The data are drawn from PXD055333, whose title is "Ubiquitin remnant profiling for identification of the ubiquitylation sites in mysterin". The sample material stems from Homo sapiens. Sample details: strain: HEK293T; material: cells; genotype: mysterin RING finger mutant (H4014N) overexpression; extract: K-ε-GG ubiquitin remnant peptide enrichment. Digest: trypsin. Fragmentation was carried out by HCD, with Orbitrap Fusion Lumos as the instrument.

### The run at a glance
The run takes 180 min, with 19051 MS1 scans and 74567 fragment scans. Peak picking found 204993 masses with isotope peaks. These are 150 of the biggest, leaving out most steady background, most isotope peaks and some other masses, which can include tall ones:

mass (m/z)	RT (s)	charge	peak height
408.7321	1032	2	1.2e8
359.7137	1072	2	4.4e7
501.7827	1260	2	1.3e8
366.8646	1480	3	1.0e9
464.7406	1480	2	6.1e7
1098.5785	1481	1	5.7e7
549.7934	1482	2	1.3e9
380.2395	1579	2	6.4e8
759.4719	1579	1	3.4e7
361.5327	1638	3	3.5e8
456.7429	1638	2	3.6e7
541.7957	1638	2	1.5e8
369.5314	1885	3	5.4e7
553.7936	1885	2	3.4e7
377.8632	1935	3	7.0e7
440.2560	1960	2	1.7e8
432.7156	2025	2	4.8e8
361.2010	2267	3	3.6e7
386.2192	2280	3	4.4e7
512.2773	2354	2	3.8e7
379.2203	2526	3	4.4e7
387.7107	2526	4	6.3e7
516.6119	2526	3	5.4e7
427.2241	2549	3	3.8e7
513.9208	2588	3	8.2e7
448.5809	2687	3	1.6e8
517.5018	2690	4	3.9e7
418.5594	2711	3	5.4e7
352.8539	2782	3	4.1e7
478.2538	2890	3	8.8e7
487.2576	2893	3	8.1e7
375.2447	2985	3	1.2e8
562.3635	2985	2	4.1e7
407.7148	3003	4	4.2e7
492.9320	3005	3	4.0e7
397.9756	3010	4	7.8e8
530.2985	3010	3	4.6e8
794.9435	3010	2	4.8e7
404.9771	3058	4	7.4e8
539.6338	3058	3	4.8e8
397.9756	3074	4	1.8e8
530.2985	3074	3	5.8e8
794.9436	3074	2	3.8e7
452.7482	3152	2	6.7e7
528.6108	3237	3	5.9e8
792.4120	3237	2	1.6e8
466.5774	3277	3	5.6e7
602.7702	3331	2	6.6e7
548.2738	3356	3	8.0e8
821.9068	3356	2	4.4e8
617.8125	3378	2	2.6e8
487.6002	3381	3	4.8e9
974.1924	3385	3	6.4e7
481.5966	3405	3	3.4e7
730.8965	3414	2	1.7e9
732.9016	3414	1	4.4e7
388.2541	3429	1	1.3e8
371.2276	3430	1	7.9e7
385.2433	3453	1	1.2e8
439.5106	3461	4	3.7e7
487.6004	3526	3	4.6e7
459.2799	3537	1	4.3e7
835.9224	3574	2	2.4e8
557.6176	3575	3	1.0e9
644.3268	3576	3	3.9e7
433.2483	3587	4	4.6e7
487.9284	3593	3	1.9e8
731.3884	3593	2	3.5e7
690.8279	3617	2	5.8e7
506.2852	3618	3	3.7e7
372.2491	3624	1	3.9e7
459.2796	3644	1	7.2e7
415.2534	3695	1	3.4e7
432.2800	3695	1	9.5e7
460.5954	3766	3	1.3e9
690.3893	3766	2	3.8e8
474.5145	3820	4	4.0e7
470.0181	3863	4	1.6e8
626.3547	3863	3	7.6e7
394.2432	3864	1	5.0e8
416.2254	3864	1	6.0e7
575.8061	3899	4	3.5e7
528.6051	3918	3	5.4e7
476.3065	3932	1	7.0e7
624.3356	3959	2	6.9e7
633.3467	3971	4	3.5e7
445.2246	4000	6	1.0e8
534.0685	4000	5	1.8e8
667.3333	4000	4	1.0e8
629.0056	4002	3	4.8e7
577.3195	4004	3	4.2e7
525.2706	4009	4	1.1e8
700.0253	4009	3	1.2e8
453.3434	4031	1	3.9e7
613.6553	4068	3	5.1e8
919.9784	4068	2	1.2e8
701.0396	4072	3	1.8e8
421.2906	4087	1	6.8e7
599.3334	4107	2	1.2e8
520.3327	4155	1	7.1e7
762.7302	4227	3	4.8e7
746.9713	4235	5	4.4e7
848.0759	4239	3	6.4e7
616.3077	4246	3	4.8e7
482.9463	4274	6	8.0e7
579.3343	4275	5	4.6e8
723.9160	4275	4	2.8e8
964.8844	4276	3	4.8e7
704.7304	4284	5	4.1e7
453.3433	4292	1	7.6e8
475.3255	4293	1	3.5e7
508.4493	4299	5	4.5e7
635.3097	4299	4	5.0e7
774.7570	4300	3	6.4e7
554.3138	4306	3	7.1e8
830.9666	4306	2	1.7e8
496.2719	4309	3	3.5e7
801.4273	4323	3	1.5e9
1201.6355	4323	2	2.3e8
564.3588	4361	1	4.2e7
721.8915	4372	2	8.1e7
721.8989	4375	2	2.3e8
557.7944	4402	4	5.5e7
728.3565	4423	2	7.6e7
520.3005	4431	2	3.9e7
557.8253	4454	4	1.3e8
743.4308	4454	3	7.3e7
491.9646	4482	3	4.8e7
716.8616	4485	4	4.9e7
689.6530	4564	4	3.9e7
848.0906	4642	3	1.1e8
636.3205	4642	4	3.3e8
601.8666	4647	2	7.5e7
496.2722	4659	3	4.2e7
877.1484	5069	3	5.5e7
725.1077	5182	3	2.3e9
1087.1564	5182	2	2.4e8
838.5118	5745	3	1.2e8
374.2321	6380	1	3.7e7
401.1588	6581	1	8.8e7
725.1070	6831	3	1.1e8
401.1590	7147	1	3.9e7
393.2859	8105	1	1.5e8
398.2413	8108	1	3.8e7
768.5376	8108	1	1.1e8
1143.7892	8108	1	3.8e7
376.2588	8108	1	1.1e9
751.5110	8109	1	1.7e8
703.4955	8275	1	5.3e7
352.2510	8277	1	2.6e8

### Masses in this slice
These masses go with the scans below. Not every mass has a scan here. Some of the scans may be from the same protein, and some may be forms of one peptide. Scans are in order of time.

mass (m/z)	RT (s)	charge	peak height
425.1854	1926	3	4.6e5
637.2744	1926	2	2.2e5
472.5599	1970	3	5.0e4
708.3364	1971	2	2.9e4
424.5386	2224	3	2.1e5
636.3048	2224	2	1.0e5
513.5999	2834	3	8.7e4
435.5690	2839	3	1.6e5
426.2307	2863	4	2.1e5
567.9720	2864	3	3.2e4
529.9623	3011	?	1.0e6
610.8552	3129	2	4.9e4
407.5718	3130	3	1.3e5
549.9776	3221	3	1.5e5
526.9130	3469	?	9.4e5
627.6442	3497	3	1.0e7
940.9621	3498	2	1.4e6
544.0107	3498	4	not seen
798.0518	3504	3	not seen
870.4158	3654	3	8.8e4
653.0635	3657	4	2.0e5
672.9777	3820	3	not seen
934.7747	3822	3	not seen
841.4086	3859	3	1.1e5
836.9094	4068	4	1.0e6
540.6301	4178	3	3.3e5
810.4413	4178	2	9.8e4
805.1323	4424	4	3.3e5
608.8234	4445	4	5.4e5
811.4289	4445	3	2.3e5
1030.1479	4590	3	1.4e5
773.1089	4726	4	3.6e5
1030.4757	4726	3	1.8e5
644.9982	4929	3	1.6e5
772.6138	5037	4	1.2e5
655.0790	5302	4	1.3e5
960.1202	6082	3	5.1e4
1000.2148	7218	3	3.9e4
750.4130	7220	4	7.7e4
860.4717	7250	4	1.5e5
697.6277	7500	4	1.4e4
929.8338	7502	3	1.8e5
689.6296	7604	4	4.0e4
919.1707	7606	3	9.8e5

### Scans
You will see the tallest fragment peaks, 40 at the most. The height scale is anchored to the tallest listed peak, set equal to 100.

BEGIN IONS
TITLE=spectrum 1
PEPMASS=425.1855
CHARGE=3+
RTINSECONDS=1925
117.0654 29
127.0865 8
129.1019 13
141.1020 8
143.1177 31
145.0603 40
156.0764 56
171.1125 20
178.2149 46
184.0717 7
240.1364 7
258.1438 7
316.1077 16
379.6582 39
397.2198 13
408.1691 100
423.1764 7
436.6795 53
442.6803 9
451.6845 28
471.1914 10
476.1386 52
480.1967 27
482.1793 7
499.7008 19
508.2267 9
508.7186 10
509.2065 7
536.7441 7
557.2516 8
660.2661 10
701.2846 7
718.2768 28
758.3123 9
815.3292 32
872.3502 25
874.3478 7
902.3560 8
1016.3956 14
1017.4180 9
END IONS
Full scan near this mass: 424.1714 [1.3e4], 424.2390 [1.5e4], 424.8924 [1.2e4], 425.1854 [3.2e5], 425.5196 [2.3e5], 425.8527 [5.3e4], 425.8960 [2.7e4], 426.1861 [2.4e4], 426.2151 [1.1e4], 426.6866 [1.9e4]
Peptide call: SGLGSGPK(+114.04)C(+57.02)C(+57.02)H (prob. 99%)
From: Glutathione S-transferase 3, mitochondrial (MGST3, O14880)
Labelled peaks:
ion	m/z
y5++	408.1691
y1	156.0764
y6++	436.6795
y3	476.1386
b2	145.0603
y5	815.3292
int. GL-CO	143.1177
a2	117.0654
y4	718.2768
y7++	480.1967
y6	872.3502
int. GL	171.1125
y8-H2O++	499.7008
y2	316.1077
y8	1016.3956
int. GPK(+114.04)	397.2198
y7-H2O++	471.1914
int. GPK(+114.04)C(+57.02)	557.2516
b3	258.1438
b3-H2O	240.1364

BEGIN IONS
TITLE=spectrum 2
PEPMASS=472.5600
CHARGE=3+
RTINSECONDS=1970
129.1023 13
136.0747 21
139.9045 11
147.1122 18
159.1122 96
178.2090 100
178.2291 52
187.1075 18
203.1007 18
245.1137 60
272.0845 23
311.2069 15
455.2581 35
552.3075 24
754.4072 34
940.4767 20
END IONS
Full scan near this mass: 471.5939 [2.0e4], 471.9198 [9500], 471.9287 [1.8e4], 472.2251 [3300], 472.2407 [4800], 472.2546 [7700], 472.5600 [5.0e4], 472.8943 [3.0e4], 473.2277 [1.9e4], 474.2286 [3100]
Peptide call: SVDSSGETTYK(+114.04)K (prob. 90%)
From: Phosphatidylinositol 4-phosphate 5-kinase type-1 alpha (PIP5K1A, Q99755)
Labelled peaks:
ion	m/z
a2	159.1122
y5	754.4072
y3	552.3075
Y immonium	136.0747
y7	940.4767
b2	187.1075
y1	147.1122
int. TT	203.1007
y1-H2O	129.1023

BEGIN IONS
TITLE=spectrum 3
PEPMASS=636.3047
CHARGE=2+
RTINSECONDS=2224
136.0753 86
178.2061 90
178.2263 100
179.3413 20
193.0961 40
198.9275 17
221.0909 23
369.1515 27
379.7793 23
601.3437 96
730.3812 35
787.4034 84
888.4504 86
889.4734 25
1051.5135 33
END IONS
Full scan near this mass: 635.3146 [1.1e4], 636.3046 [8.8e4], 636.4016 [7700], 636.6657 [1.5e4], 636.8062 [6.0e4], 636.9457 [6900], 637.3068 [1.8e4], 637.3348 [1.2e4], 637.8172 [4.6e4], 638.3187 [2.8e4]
Peptide call: GYYTGEPSK(+114.04)R (prob. 99%)
From: Glutathione S-transferase 3, mitochondrial (MGST3, O14880)
Labelled peaks:
ion	m/z
y4	601.3437
Y immonium	136.0753
y7	888.4504
y6	787.4034
a2	193.0961
y5	730.3812
y8	1051.5135
b2	221.0909

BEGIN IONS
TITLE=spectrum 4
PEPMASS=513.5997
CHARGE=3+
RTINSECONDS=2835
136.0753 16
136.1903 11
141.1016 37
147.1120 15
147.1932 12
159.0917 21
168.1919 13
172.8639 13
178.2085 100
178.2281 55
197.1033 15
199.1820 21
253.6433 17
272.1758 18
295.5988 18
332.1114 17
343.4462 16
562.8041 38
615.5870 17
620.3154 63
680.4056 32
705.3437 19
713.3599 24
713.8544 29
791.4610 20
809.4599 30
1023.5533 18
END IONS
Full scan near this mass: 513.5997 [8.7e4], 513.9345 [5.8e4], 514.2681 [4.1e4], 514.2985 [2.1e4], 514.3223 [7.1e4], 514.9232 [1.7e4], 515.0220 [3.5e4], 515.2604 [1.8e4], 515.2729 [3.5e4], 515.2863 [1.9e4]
Peptide call: LWDTDVEYK(+114.04)KK (prob. 55%); LWDTDVEYKK(+114.04)K (prob. 35%); LWDTDVEYKKK(+114.04) (prob. 5%)
Localization is not certain.
From: Transducin beta-like protein 2 (TBL2, Q9Y4P3)
Labelled peaks (top candidate):
ion	m/z
y9++	620.3154
y8++	562.8041
y4	680.4056
y5	809.4599
y10++	713.3599
W immonium	159.0917
y5-H2O	791.4610
y7	1023.5533
a2	272.1758
int. DTD	332.1114
Y immonium	136.0753
y1	147.1120

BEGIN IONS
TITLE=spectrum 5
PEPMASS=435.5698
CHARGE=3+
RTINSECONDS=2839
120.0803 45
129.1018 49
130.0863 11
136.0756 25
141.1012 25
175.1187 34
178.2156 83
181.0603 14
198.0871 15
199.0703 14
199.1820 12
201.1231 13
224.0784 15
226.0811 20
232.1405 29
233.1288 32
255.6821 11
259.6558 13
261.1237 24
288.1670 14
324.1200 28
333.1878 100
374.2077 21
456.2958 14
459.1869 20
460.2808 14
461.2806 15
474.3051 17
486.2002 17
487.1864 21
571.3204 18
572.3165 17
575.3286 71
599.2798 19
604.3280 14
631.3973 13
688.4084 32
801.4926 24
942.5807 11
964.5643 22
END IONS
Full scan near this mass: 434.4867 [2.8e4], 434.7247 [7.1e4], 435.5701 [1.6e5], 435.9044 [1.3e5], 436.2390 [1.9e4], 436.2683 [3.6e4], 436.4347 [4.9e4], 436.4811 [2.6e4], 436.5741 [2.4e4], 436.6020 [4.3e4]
Peptide call: QDPYLLK(+114.04)TGR (prob. 99%)
From: Transducin beta-like protein 2 (TBL2, Q9Y4P3)
Labelled peaks:
ion	m/z
y3	333.1878
y4	575.3286
y1	175.1187
y5	688.4084
int. PY-CO	233.1288
y2	232.1405
b3-NH3	324.1200
Y immonium	136.0756
y6	801.4926
int. PY	261.1237
y7	964.5643
b4-NH3	487.1864
int. PYL	374.2077
b2-H2O	226.0811
b5-H2O	599.2798
b4-H2O	486.2002
y4++	288.1670

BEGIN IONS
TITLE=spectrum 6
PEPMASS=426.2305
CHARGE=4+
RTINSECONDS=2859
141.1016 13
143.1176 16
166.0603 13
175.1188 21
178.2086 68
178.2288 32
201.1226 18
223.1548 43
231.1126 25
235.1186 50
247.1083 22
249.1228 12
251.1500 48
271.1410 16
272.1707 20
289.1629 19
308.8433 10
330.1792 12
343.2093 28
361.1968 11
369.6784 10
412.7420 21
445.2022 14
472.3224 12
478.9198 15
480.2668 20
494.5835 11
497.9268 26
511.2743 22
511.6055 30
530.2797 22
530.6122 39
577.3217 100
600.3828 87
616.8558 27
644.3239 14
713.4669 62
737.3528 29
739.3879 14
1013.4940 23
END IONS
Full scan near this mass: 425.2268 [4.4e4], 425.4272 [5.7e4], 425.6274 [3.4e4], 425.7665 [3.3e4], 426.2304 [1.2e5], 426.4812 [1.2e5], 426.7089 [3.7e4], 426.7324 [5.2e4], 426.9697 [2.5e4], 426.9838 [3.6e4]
Peptide call: LPHVK(+114.04)YIC(+57.02)PHAPR (prob. 99%)
From: Acyl-protein thioesterase 2 (LYPLA2, O95372)
Labelled peaks:
ion	m/z
y5	577.3217
y12+++ 13C	530.6122
y6	737.3528
y3	343.2093
y11+++	497.9268
y8	1013.4940
y12+++	530.2797
y1	175.1188
y2	272.1707
y4	480.2668
y5++	289.1629
int. PHVK(+114.04)Y	739.3879

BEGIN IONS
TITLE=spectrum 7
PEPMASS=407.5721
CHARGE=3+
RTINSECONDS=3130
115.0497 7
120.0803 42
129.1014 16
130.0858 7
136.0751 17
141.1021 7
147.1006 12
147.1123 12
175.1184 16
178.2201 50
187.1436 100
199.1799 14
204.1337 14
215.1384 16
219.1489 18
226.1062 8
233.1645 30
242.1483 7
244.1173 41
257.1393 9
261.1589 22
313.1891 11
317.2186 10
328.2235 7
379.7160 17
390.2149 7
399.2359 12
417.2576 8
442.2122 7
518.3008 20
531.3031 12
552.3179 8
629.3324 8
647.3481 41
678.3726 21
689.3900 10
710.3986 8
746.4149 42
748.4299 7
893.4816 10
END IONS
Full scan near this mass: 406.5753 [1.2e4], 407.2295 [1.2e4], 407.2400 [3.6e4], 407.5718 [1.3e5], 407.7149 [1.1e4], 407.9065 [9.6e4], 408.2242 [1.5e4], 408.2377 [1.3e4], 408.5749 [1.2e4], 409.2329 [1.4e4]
Peptide call: TIIFVETK(+114.04)R (prob. 99%)
From: Probable ATP-dependent RNA helicase DDX17 (DDX17, Q92841)
Labelled peaks:
ion	m/z
a2	187.1436
y5	746.4149
F immonium	120.0803
y4	647.3481
int. IF-CO	233.1645
int. IF	261.1589
y3	518.3008
b2	215.1384
y1	175.1184
y6	893.4816
y2	417.2576
y4-H2O	629.3324
b3	328.2235

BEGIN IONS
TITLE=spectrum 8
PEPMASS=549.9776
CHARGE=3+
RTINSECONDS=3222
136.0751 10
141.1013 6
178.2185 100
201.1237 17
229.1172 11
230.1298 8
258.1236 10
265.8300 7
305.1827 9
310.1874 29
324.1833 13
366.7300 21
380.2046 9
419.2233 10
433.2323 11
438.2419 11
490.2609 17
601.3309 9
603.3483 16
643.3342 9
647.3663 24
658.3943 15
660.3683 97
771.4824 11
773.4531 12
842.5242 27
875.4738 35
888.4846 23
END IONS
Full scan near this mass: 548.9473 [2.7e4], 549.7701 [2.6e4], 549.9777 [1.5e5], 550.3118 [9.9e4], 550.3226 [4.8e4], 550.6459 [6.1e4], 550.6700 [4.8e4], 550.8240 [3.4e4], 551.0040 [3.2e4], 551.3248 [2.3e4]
Peptide call: HK(+114.04)APVIDIGIANTGK (prob. 99%)
From: Transducin beta-like protein 2 (TBL2, Q9Y4P3)
Labelled peaks:
ion	m/z
y7	660.3683
b7	875.4738
b5	647.3663
y9	888.4846
int. ID-CO	201.1237
y5	490.2609
y6	603.3483
b5++	324.1833
y8	773.4531
b3-H2O	433.2323
int. ID	229.1172
b7++	438.2419
y4	419.2233
b2	380.2046
y3	305.1827
y7-NH3	643.3342

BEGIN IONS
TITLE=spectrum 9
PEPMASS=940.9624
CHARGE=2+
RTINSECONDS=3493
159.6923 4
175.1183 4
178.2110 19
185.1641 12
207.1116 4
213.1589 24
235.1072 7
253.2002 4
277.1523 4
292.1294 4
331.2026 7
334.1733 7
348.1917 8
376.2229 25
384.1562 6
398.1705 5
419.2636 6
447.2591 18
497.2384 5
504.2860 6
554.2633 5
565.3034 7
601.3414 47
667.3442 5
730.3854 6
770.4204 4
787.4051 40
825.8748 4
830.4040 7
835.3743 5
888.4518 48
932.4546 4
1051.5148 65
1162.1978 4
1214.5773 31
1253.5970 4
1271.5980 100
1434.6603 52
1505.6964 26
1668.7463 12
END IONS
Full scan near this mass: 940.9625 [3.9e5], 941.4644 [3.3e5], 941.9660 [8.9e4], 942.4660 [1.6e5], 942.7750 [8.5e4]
Against scan 3, the neutral mass is about 609.32 Da heavier. The peaks in common include scan 3's y4, y5, y6, y7 and y8. Moved by the same mass: scan 3's b2 to 830.4040 (b7 here).
Peptide call: VLYAYGYYTGEPSK(+114.04)R (prob. 99%)
From: Glutathione S-transferase 3, mitochondrial (MGST3, O14880)
Labelled peaks:
ion	m/z
y10	1271.5980
y8	1051.5148
y11	1434.6603
y7	888.4518
y4	601.3414
y6	787.4051
y9	1214.5773
y12	1505.6964
b3	376.2229
b2	213.1589
b4	447.2591
a2	185.1641
y13	1668.7463
int. LYA	348.1917
int. YA	235.1072
b7	830.4040
a4	419.2636
y5	730.3854
int. YGY	384.1562
y3	504.2860
b6	667.3442
int. YAY	398.1705
precursor-NH3++	932.4546
int. AYG	292.1294
y10-H2O	1253.5970
y1	175.1183
int. YA-CO	207.1116
y13-H2O++	825.8748
int. LY	277.1523

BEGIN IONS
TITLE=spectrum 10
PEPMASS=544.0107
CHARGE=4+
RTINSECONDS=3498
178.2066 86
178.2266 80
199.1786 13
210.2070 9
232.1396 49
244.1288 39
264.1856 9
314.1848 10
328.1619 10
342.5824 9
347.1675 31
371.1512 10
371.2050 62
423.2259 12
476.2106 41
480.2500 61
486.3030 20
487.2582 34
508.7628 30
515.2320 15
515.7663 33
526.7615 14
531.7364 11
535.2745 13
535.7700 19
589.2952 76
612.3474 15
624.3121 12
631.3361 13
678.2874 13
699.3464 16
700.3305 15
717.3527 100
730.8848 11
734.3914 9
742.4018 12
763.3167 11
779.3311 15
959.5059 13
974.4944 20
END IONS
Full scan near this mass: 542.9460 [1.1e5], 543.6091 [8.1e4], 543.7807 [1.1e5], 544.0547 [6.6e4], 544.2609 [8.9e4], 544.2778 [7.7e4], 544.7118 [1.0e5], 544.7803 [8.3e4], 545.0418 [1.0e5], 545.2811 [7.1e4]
Peptide call: REDGGYTFTATPEDFPK(+114.04)K (prob. 50%); REDGGYTFTATPEDFPKK(+114.04) (prob. 40%)
Localization is not certain.
From: Transducin beta-like protein 2 (TBL2, Q9Y4P3)
Labelled peaks (top candidate):
ion	m/z
y7	974.4944
y3	486.3030
b7	779.3311
b6	678.2874
y10++	624.3121

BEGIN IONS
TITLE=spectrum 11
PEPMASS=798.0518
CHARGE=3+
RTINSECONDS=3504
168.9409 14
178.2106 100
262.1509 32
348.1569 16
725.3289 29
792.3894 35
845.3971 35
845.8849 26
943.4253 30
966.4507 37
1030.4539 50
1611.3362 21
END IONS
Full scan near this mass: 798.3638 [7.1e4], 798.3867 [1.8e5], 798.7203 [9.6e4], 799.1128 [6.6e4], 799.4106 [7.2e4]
Peptide call: AFELK(+114.04)GHSAAVHSFAFSNDSR (prob. 90%)
From: Transducin beta-like protein 2 (TBL2, Q9Y4P3)
Labelled peaks:
ion	m/z
y9	1030.4539
y17++	966.4507
precursor-NH3+++	792.3894
y16++	845.3971
y2	262.1509
y8	943.4253
y6	725.3289
b3	348.1569

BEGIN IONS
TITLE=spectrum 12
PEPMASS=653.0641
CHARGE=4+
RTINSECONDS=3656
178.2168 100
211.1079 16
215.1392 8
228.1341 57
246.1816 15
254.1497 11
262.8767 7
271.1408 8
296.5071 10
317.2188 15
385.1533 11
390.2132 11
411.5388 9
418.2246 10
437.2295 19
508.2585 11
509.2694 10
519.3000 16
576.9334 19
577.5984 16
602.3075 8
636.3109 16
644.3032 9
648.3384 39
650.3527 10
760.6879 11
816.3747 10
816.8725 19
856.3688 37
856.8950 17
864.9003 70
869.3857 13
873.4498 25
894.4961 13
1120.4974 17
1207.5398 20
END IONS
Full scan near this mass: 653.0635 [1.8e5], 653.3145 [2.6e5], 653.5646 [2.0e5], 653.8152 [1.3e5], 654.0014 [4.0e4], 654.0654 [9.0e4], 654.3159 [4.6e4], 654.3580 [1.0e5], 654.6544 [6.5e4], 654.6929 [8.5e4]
Peptide call: VQFK(+114.04)TYPGVMHSSC(+57.02)PQEMAAVK (prob. 90%)
From: Acyl-protein thioesterase 2 (LYPLA2, O95372)
Labelled peaks:
ion	m/z
y16++	864.9003
b2	228.1341
y6	648.3384
y8	873.4498
y11	1207.5398
y15++ 13C	816.8725
y16+++	576.9334
y8++	437.2295
b2-NH3	211.1079
y5	519.3000
y3	317.2188
y2	246.1816
int. PGV	254.1497
int. FK(+114.04)	390.2132
y15++	816.3747

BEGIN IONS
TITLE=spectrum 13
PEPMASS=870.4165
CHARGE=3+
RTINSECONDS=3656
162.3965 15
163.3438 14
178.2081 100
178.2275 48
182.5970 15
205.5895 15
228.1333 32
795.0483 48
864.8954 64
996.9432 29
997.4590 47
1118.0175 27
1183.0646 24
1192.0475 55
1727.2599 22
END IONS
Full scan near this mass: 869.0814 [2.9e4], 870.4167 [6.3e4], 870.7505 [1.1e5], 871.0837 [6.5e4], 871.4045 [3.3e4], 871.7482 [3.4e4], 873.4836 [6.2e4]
Peptide call: VQFK(+114.04)TYPGVMHSSC(+57.02)PQEMAAVK (prob. 60%)
From: Acyl-protein thioesterase 2 (LYPLA2, O95372), if the peptide is right
Labelled peaks:
ion	m/z
y16++	864.8954
b2	228.1333
y18++	996.9432
y19++	1118.0175
y20-NH3++	1183.0646

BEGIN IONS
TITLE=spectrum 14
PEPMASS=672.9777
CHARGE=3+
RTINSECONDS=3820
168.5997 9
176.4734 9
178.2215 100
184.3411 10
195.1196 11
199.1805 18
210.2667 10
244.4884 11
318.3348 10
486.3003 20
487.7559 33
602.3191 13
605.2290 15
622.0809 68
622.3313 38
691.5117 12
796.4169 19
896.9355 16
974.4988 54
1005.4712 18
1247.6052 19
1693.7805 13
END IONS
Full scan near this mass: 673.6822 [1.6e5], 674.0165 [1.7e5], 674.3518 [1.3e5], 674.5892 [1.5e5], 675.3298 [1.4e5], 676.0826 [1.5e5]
Peptide call: EDGGYTFTATPEDFPK(+114.04)K (prob. 55%); EDGGYTFTATPEDFPKK(+114.04) (prob. 5%)
Localization is not certain.
From: Transducin beta-like protein 2 (TBL2, Q9Y4P3), if the peptide is right
Labelled peaks (top candidate):
ion	m/z
y7	974.4988
y7++	487.7559
y3	486.3003
y10	1247.6052
b6-H2O	605.2290

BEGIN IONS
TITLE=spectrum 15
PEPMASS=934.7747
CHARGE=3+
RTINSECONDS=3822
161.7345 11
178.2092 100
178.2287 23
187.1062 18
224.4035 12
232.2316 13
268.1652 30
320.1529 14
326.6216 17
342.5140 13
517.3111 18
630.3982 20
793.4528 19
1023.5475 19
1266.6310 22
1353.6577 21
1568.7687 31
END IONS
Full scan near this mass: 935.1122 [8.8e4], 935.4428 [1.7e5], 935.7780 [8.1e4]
Peptide call: VSVMGTDQSESINTSNETEYLK(+114.04)QK (prob. 90%)
From: CDK5 regulatory subunit-associated protein 2 (CDK5RAP2, Q96SN8)
Labelled peaks:
ion	m/z
y12	1568.7687
b3-H2O	268.1652
y9	1266.6310
y10	1353.6577
y4	630.3982
y7	1023.5475
y5	793.4528
b2	187.1062
y3	517.3111

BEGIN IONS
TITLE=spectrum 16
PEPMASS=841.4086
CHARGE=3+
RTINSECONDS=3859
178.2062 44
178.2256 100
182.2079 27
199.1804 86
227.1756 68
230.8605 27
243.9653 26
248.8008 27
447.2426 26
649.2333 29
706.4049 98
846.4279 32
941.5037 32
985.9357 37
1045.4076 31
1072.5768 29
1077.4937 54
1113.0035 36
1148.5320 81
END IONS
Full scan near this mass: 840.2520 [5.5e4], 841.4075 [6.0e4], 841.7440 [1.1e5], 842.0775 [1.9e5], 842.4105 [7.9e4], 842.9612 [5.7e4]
Peptide call: LLAAALK(+114.04)SHSGNISC(+57.02)MDFSSNGK (prob. 35%); LLAAALKSHSGNISC(+57.02)MDFSSNGK(+114.04) (prob. 25%)
Localization is not certain.
From: Transducin beta-like protein 2 (TBL2, Q9Y4P3), if the peptide is right
Labelled peaks (top candidate):
ion	m/z
a2	199.1804
y21++	1148.5320
b2	227.1756
y19++	1077.4937
y20++	1113.0035
y9	1045.4076

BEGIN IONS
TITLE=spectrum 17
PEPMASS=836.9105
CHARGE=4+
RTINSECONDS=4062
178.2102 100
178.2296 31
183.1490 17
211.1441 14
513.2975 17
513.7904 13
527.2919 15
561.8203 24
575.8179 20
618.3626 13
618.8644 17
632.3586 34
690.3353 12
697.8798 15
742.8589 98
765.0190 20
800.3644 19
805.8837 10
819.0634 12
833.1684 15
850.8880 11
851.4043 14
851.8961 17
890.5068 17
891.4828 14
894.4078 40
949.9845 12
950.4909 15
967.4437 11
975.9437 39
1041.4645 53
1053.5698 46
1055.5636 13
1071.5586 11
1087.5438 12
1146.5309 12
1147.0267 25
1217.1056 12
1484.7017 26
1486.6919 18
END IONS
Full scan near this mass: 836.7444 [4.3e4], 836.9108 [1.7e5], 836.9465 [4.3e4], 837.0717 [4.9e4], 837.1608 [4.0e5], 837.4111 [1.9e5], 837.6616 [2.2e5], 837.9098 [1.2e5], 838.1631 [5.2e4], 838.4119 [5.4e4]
Peptide call: KK(+114.04)YKVEYPIMYSTDPENGHIFNC(+57.02)IQR (prob. 35%); K(+114.04)KYKVEYPIMYSTDPENGHIFNC(+57.02)IQR (prob. 30%); KKYK(+114.04)VEYPIMYSTDPENGHIFNC(+57.02)IQR (prob. 25%)
Localization is not certain.
From: Glutathione S-transferase 3, mitochondrial (MGST3, O14880)
Labelled peaks (top candidate):
ion	m/z
y12++	742.8589
y17++	1041.4645
b7	1053.5698
y15++	894.4078
y16++	975.9437
b9++	632.3586
y12	1484.7017
y19++ 13C	1147.0267
b8++	575.8179
y13++	800.3644
int. PI-CO	183.1490
b6	890.5068
y7	950.4909
b7++	527.2919
b10++	697.8798
int. PI	211.1441
y19++	1146.5309
y5	690.3353
y8	1087.5438
y16-NH3++	967.4437
y14++	850.8880

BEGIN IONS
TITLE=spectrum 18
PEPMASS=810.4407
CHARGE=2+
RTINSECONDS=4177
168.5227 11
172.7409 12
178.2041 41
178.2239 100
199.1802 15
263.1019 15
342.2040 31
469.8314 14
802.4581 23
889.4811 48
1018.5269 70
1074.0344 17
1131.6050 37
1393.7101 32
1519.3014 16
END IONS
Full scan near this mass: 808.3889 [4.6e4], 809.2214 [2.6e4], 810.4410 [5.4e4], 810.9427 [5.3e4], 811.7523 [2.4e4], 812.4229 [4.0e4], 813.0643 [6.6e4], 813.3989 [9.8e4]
Peptide call: LIDFLESGK(+114.04)TNLR (prob. 99%)
From: Probable ATP-dependent RNA helicase DDX17 (DDX17, Q92841)
Labelled peaks:
ion	m/z
y8	1018.5269
y7	889.4811
y9	1131.6050
y11	1393.7101
b3	342.2040
y6	802.4581
a2	199.1802
int. DF	263.1019

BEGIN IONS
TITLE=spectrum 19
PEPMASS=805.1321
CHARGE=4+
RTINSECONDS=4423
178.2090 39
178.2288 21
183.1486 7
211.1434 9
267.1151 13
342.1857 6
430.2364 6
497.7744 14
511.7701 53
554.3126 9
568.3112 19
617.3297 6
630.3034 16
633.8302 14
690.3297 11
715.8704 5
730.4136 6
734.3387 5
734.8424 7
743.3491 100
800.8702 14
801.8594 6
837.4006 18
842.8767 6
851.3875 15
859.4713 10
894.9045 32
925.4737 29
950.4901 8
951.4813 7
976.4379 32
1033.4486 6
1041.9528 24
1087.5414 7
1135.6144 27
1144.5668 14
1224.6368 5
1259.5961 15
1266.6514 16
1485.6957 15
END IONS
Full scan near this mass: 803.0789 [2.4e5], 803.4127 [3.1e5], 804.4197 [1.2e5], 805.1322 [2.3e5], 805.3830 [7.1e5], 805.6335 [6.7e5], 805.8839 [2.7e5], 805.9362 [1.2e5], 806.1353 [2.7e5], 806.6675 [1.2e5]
Peptide call: K(+114.04)YKVEYPIMYSTDPEN(+0.98)GHIFNC(+57.02)IQR (prob. 90%)
From: Glutathione S-transferase 3, mitochondrial (MGST3, O14880)
Labelled peaks:
ion	m/z
y12++	743.3491
b7++	511.7701
y16++	976.4379
y15++	894.9045
b6	925.4737
b8	1135.6144
y17++	1041.9528
b8++	568.3112
y6	837.4006
y10++	630.3034
b9	1266.6514
y10	1259.5961
y14++	851.3875
y12	1485.6957
b9++	633.8302
y13++	800.8702
y9	1144.5668
y5	690.3297
int. PI	211.1434
y7	950.4901
y12-NH3++	734.8424
int. PI-CO	183.1486
y8	1087.5414
y17-NH3++	1033.4486
y14-NH3++	842.8767
int. PIM	342.1857
y12-H2O++	734.3387

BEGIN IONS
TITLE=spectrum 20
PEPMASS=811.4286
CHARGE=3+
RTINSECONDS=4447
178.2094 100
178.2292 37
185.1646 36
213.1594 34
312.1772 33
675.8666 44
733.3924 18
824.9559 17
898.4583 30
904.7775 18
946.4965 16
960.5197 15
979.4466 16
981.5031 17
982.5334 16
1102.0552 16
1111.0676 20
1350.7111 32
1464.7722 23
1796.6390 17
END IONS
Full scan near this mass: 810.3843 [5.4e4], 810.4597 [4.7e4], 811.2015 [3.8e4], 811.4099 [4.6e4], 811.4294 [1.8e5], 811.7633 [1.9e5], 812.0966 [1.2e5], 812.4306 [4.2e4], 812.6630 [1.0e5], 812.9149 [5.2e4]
Peptide call: VLEEANQAINPK(+114.04)LMQLVDHR (prob. 90%)
From: Probable ATP-dependent RNA helicase DDX17 (DDX17, Q92841)
Labelled peaks:
ion	m/z
y10++	675.8666
a2	185.1646
b2	213.1594
y2	312.1772
y10	1350.7111
y7	898.4583
y11	1464.7722
y13++	824.9559
y16++	981.5031
y18-NH3++	1102.0552

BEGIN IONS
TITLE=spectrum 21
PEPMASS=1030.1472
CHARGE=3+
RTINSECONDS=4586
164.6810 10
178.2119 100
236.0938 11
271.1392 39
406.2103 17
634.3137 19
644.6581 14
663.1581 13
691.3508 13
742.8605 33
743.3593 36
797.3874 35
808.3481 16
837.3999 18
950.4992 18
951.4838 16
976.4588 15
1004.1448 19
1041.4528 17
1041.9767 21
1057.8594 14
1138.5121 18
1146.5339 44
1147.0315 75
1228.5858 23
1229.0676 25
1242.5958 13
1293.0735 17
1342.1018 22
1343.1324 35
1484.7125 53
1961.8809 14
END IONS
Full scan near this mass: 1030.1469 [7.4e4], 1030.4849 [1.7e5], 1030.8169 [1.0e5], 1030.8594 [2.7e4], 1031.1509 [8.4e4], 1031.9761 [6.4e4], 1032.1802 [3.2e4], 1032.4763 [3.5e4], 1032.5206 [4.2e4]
Peptide call: YK(+114.04)VEYPIMYSTDPENGHIFNC(+57.02)IQR (prob. 90%)
From: Glutathione S-transferase 3, mitochondrial (MGST3, O14880)
Labelled peaks:
ion	m/z
y19++ 13C	1147.0315
y12	1484.7125
y19++	1146.5339
y12++ 13C	743.3593
b5	797.3874
y12++	742.8605
y22++	1342.1018
b4	634.3137
y6	837.3999
y7	950.4992
b2	406.2103
y17++	1041.4528

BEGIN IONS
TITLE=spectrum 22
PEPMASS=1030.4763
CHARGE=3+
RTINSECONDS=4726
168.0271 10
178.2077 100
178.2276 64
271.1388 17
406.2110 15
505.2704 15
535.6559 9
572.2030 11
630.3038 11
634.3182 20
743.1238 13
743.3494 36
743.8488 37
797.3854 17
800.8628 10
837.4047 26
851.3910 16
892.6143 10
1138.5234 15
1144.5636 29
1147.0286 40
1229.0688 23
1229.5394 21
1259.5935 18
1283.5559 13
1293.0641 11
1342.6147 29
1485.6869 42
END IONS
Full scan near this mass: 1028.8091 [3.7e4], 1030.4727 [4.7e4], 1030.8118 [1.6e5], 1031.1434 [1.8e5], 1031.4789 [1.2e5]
Compared with scan 21, the neutral mass is about 0.99 Da heavier. Recurring here: that scan's b2, b4, b5 and y6. Moved by the same mass, divided by the ion's charge: scan 21's y12 to 1485.6869, y12++ to 743.3494, y19++ to 1147.0286, y22++ to 1342.6147.
Peptide call: YK(+114.04)VEYPIMYSTDPEN(+0.98)GHIFNC(+57.02)IQR (prob. 85%)
From: Glutathione S-transferase 3, mitochondrial (MGST3, O14880)
Labelled peaks:
ion	m/z
y12	1485.6869
y19++	1147.0286
y12++ 13C	743.8488
y12++	743.3494
y22++	1342.6147
y9	1144.5636
y6	837.4047
b4	634.3182
y10	1259.5935
b5	797.3854
b13++	851.3910
b3	505.2704
b2	406.2110
y19-NH3++	1138.5234
y10++	630.3038
y21++	1293.0641
y13++	800.8628

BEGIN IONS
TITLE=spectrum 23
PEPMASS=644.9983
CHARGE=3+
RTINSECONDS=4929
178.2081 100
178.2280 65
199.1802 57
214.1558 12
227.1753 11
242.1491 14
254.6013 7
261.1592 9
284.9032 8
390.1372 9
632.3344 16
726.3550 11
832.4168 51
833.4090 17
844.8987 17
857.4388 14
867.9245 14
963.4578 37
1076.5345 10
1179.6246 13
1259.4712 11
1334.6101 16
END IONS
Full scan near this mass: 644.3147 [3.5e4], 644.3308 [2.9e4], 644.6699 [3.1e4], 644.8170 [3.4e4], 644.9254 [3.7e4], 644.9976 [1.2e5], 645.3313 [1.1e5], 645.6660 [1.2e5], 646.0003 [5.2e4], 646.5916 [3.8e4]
Peptide call: LIQLMEEIMAEK(+114.04)ENK (prob. 98%)
From: Probable ATP-dependent RNA helicase DDX17 (DDX17, Q92841)
Labelled peaks:
ion	m/z
a2	199.1802
y6	832.4168
y7	963.4578
y13-H2O++	844.8987
y4	632.3344
y10	1334.6101
b7	857.4388
int. IQ	242.1491
int. IQ-CO	214.1558
b2	227.1753
y8	1076.5345
y2	261.1592

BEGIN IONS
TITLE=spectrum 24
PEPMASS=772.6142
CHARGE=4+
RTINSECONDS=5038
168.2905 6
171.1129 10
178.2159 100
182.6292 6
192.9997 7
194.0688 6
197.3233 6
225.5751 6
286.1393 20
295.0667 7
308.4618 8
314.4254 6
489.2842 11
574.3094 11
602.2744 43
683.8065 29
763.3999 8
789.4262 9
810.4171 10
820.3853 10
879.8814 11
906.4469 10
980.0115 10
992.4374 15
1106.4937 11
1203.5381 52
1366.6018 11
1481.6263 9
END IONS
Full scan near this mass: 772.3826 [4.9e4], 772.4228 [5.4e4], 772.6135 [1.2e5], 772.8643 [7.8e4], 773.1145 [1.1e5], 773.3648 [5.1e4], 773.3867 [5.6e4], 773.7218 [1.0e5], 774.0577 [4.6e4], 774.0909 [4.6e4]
Peptide call: GLDVEDVK(+114.04)FVINYDYPNSSEDYVHR (prob. 90%)
From: Probable ATP-dependent RNA helicase DDX17 (DDX17, Q92841)
Labelled peaks:
ion	m/z
y10	1203.5381
y10++	602.2744
y11++	683.8065
b3	286.1393
y8	992.4374
y14++	879.8814
y9	1106.4937
y11	1366.6018
int. VK(+114.04)F	489.2842
y4	574.3094
b2	171.1129
y19+++	820.3853
y12	1481.6263

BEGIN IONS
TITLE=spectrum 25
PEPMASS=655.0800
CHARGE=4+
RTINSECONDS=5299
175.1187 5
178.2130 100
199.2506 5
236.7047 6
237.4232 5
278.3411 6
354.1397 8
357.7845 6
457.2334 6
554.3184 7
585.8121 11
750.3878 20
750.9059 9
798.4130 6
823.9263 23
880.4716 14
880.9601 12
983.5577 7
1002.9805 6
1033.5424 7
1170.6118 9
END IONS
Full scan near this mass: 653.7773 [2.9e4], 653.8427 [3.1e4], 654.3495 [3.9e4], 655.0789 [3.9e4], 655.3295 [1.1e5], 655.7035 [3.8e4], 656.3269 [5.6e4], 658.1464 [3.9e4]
Peptide call: EQNLNMQLFSEIHNLQNK(+114.04)FR (prob. 90%)
From: CDK5 regulatory subunit-associated protein 2 (CDK5RAP2, Q96SN8)
Labelled peaks:
ion	m/z
y12++	823.9263
y11++	750.3878
y13++	880.4716
y8++	585.8121
y8	1170.6118
b3-H2O	354.1397
y7	1033.5424
y1	175.1187

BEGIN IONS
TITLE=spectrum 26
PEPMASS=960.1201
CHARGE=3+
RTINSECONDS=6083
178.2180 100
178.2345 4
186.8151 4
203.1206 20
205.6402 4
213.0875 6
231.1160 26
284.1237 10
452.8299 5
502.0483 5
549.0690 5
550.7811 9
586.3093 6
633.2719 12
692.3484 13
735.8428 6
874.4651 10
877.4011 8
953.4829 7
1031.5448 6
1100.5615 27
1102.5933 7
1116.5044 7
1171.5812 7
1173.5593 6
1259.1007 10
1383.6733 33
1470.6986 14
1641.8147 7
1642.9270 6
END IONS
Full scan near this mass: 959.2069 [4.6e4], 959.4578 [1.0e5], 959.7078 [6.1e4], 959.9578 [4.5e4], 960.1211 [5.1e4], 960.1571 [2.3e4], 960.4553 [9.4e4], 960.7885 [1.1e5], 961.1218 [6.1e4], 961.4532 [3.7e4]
Peptide call: MVMPSWFDLMGLSPDAPEDEAGIK(+114.04)K (prob. 85%)
From: Acyl-protein thioesterase 2 (LYPLA2, O95372)
Labelled peaks:
ion	m/z
y12	1383.6733
y9	1100.5615
b2	231.1160
a2	203.1206
y13	1470.6986
y12++	692.3484
int. PDA	284.1237
y7	874.4651
y22++	1259.1007
y9++	550.7811
y10	1171.5812
int. PD	213.0875
y10++	586.3093
y13++	735.8428

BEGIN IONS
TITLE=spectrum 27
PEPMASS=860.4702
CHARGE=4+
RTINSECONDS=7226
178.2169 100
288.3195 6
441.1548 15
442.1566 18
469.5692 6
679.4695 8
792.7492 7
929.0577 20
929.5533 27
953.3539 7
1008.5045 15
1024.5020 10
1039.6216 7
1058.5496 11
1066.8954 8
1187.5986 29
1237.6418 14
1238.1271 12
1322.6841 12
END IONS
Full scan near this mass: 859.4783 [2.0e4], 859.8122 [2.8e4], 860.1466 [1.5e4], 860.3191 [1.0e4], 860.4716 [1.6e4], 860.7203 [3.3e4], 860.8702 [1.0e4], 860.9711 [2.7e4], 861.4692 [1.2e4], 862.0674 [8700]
Peptide call: GALGSIALLGLVGTTVC(+57.02)SAFQHLGWVKSGLGSGPK (prob. 60%)
From: Glutathione S-transferase 3, mitochondrial (MGST3, O14880), if the peptide is right
Labelled peaks:
ion	m/z
y23++	1187.5986
y10	929.5533
y19++	1008.5045

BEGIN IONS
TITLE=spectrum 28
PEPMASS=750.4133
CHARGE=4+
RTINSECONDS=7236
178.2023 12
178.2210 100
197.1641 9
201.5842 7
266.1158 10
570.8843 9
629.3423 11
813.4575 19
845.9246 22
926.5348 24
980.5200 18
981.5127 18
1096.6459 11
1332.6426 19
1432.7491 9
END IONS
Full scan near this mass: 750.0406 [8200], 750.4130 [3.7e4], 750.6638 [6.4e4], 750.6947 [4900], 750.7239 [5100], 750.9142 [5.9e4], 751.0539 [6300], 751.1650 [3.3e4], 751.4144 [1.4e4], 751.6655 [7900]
Peptide call: SRGALGSIALLGLVGTTVC(+57.02)SAFQHLGWVK (prob. 90%)
From: Glutathione S-transferase 3, mitochondrial (MGST3, O14880)
Labelled peaks:
ion	m/z
b10	926.5348
y15++	845.9246
y11	1332.6426
b9	813.4575
y18++	980.5200
b12	1096.6459
b7	629.3423

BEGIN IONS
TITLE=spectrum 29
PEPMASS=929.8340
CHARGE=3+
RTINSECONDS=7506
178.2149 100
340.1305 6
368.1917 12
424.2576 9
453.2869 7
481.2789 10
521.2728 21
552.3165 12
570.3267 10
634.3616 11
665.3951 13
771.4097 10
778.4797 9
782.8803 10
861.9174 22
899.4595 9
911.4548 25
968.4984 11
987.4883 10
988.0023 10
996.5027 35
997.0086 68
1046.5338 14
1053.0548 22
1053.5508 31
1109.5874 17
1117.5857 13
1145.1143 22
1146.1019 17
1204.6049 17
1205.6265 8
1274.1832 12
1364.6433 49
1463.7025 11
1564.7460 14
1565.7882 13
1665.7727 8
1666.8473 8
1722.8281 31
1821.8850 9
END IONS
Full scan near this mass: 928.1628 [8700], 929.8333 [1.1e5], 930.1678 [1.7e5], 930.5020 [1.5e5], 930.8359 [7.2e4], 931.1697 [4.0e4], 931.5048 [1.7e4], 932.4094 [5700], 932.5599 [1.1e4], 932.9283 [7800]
Peptide call: GALGSIALLGLVGTTVC(+57.02)SAFQHLGW(+31.99)VK (prob. 85%)
From: Glutathione S-transferase 3, mitochondrial (MGST3, O14880)
Labelled peaks:
ion	m/z
y18++ 13C	997.0086
y11	1364.6433
y18++	996.5027
y15	1722.8281
y19++ 13C	1053.5508
y16++	911.4548
y21++	1145.1143
y15++	861.9174
y19++	1053.0548
y4	521.2728
y10	1204.6049
y20++	1109.5874
y13	1564.7460
y8	1046.5338
y9	1117.5857
b8-H2O	665.3951
b7-H2O	552.3165
b5-H2O	368.1917
y12	1463.7025
y5	634.3616
y18-H2O++	987.4883
y6	771.4097
b6-H2O	481.2789
y13++	782.8803
y18-NH3++	988.0023
b7	570.3267
b9-H2O	778.4797
y16	1821.8850
y7	899.4595
y14	1665.7727

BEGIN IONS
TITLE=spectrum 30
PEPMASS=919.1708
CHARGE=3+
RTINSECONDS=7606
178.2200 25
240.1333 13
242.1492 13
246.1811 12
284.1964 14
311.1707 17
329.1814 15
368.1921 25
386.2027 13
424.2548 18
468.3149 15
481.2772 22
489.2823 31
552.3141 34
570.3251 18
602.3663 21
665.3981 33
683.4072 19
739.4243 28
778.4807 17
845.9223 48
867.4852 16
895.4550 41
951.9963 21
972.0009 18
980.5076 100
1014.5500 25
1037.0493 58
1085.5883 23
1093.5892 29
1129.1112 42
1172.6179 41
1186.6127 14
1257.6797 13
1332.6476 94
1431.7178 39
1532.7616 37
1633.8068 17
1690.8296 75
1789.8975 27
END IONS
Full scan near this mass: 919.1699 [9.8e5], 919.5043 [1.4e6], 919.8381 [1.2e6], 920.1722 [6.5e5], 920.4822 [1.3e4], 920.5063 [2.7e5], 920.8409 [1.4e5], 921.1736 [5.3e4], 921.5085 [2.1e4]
Relative to scan 29, the neutral mass is about 31.99 Da lighter. The peaks in common include scan 29's b7. Moved by the same mass: that scan's y4 to 489.2823, y5 to 602.3663, y6 to 739.4243, y7 to 867.4852, y8 to 1014.5500.
Peptide call: GALGSIALLGLVGTTVC(+57.02)SAFQHLGWVK (prob. 99%)
From: Glutathione S-transferase 3, mitochondrial (MGST3, O14880)
Labelled peaks:
ion	m/z
y18++	980.5076
y11	1332.6476
y15	1690.8296
y19++	1037.0493
y15++	845.9223
y21++	1129.1112
y16++	895.4550
y10	1172.6179
y12	1431.7178
y13	1532.7616
b7-H2O	552.3141
b8-H2O	665.3981
y4	489.2823
y20++	1093.5892
y6	739.4243
y16	1789.8975
y8	1014.5500
b5-H2O	368.1921
y9	1085.5883
b6-H2O	481.2772
y17++	951.9963
y5	602.3663
b8	683.4072
y18-NH3++	972.0009
b7	570.3251
y14	1633.8068
b9-H2O	778.4807
y7	867.4852
int. ALGS	329.1814
int. LLG	284.1964
y24++	1257.6797
b3	242.1492
b5	386.2027
y2	246.1811

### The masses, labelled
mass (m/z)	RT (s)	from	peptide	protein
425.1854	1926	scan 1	SGLGSGPK(+114.04)C(+57.02)C(+57.02)H	MGST3
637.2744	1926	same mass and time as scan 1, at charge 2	SGLGSGPK(+114.04)C(+57.02)C(+57.02)H	MGST3
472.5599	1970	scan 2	SVDSSGETTYK(+114.04)K	PIP5K1A
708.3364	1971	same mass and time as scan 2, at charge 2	SVDSSGETTYK(+114.04)K	PIP5K1A
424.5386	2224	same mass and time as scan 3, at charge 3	GYYTGEPSK(+114.04)R	MGST3
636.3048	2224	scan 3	GYYTGEPSK(+114.04)R	MGST3
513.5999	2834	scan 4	LWDTDVEYK(+114.04)KK (site uncertain)	TBL2
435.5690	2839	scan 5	QDPYLLK(+114.04)TGR	TBL2
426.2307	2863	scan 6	LPHVK(+114.04)YIC(+57.02)PHAPR	LYPLA2
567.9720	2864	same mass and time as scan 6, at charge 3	LPHVK(+114.04)YIC(+57.02)PHAPR	LYPLA2
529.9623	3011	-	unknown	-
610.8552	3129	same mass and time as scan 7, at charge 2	TIIFVETK(+114.04)R	DDX17
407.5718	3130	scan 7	TIIFVETK(+114.04)R	DDX17
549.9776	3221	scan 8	HK(+114.04)APVIDIGIANTGK	TBL2
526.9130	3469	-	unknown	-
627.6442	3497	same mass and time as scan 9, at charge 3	VLYAYGYYTGEPSK(+114.04)R	MGST3
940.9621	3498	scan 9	VLYAYGYYTGEPSK(+114.04)R	MGST3
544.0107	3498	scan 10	REDGGYTFTATPEDFPK(+114.04)K (site uncertain)	TBL2
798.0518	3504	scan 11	AFELK(+114.04)GHSAAVHSFAFSNDSR	TBL2
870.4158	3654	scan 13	VQFK(+114.04)TYPGVMHSSC(+57.02)PQEMAAVK (uncertain)	LYPLA2, if the peptide is right
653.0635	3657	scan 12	VQFK(+114.04)TYPGVMHSSC(+57.02)PQEMAAVK	LYPLA2
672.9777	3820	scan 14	EDGGYTFTATPEDFPK(+114.04)K (uncertain)	TBL2, if the peptide is right
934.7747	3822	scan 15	VSVMGTDQSESINTSNETEYLK(+114.04)QK	CDK5RAP2
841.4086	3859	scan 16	LLAAALK(+114.04)SHSGNISC(+57.02)MDFSSNGK (only a guess)	TBL2, if the peptide is right
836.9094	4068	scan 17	KK(+114.04)YKVEYPIMYSTDPENGHIFNC(+57.02)IQR (site uncertain)	MGST3
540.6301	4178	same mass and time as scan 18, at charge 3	LIDFLESGK(+114.04)TNLR	DDX17
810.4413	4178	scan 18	LIDFLESGK(+114.04)TNLR	DDX17
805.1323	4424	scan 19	K(+114.04)YKVEYPIMYSTDPEN(+0.98)GHIFNC(+57.02)IQR	MGST3
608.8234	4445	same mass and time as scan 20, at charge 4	VLEEANQAINPK(+114.04)LMQLVDHR	DDX17
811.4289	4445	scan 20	VLEEANQAINPK(+114.04)LMQLVDHR	DDX17
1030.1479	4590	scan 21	YK(+114.04)VEYPIMYSTDPENGHIFNC(+57.02)IQR	MGST3
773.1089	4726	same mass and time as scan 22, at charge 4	YK(+114.04)VEYPIMYSTDPEN(+0.98)GHIFNC(+57.02)IQR	MGST3
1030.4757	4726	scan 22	YK(+114.04)VEYPIMYSTDPEN(+0.98)GHIFNC(+57.02)IQR	MGST3
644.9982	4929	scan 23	LIQLMEEIMAEK(+114.04)ENK	DDX17
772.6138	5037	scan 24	GLDVEDVK(+114.04)FVINYDYPNSSEDYVHR	DDX17
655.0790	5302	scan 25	EQNLNMQLFSEIHNLQNK(+114.04)FR	CDK5RAP2
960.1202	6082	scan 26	MVMPSWFDLMGLSPDAPEDEAGIK(+114.04)K	LYPLA2
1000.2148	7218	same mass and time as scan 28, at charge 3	SRGALGSIALLGLVGTTVC(+57.02)SAFQHLGWVK	MGST3
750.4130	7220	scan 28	SRGALGSIALLGLVGTTVC(+57.02)SAFQHLGWVK	MGST3
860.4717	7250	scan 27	GALGSIALLGLVGTTVC(+57.02)SAFQHLGWVKSGLGSGPK (uncertain)	MGST3, if the peptide is right
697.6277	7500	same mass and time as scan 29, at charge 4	GALGSIALLGLVGTTVC(+57.02)SAFQHLGW(+31.99)VK	MGST3
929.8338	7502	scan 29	GALGSIALLGLVGTTVC(+57.02)SAFQHLGW(+31.99)VK	MGST3
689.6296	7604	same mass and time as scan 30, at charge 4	GALGSIALLGLVGTTVC(+57.02)SAFQHLGWVK	MGST3
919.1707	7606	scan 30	GALGSIALLGLVGTTVC(+57.02)SAFQHLGWVK	MGST3

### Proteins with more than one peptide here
- Scans 1, 3, 9, 17, 19, 21, 22, 28, 29 and 30: 8 peptides of Glutathione S-transferase 3, mitochondrial (MGST3, O14880). These scans cover residues 34-59 and 98-152 of its 152 residues. Scan 27 may belong here too.
- Scans 4, 5, 8, 10 and 11: 5 peptides of Transducin beta-like protein 2 (TBL2, Q9Y4P3). These scans cover residues 169-201, 272-292 and 305-325 of its 447 residues. Scans 14 and 16 may belong here too.
- Scans 6, 12 and 26: 3 peptides of Acyl-protein thioesterase 2 (LYPLA2, O95372). These scans cover residues 49-61, 70-94 and 200-221 of its 231 residues. Scan 13 may belong here too.
- Scans 7, 18, 20, 23 and 24: 5 peptides of Probable ATP-dependent RNA helicase DDX17 (DDX17, Q92841). These scans cover residues 305-317, 406-429, 481-505 and 536-555 of its 729 residues.
- Scans 15 and 25: 2 peptides of CDK5 regulatory subunit-associated protein 2 (CDK5RAP2, Q96SN8). These scans cover residues 1092-1115 and 1216-1235 of its 1893 residues.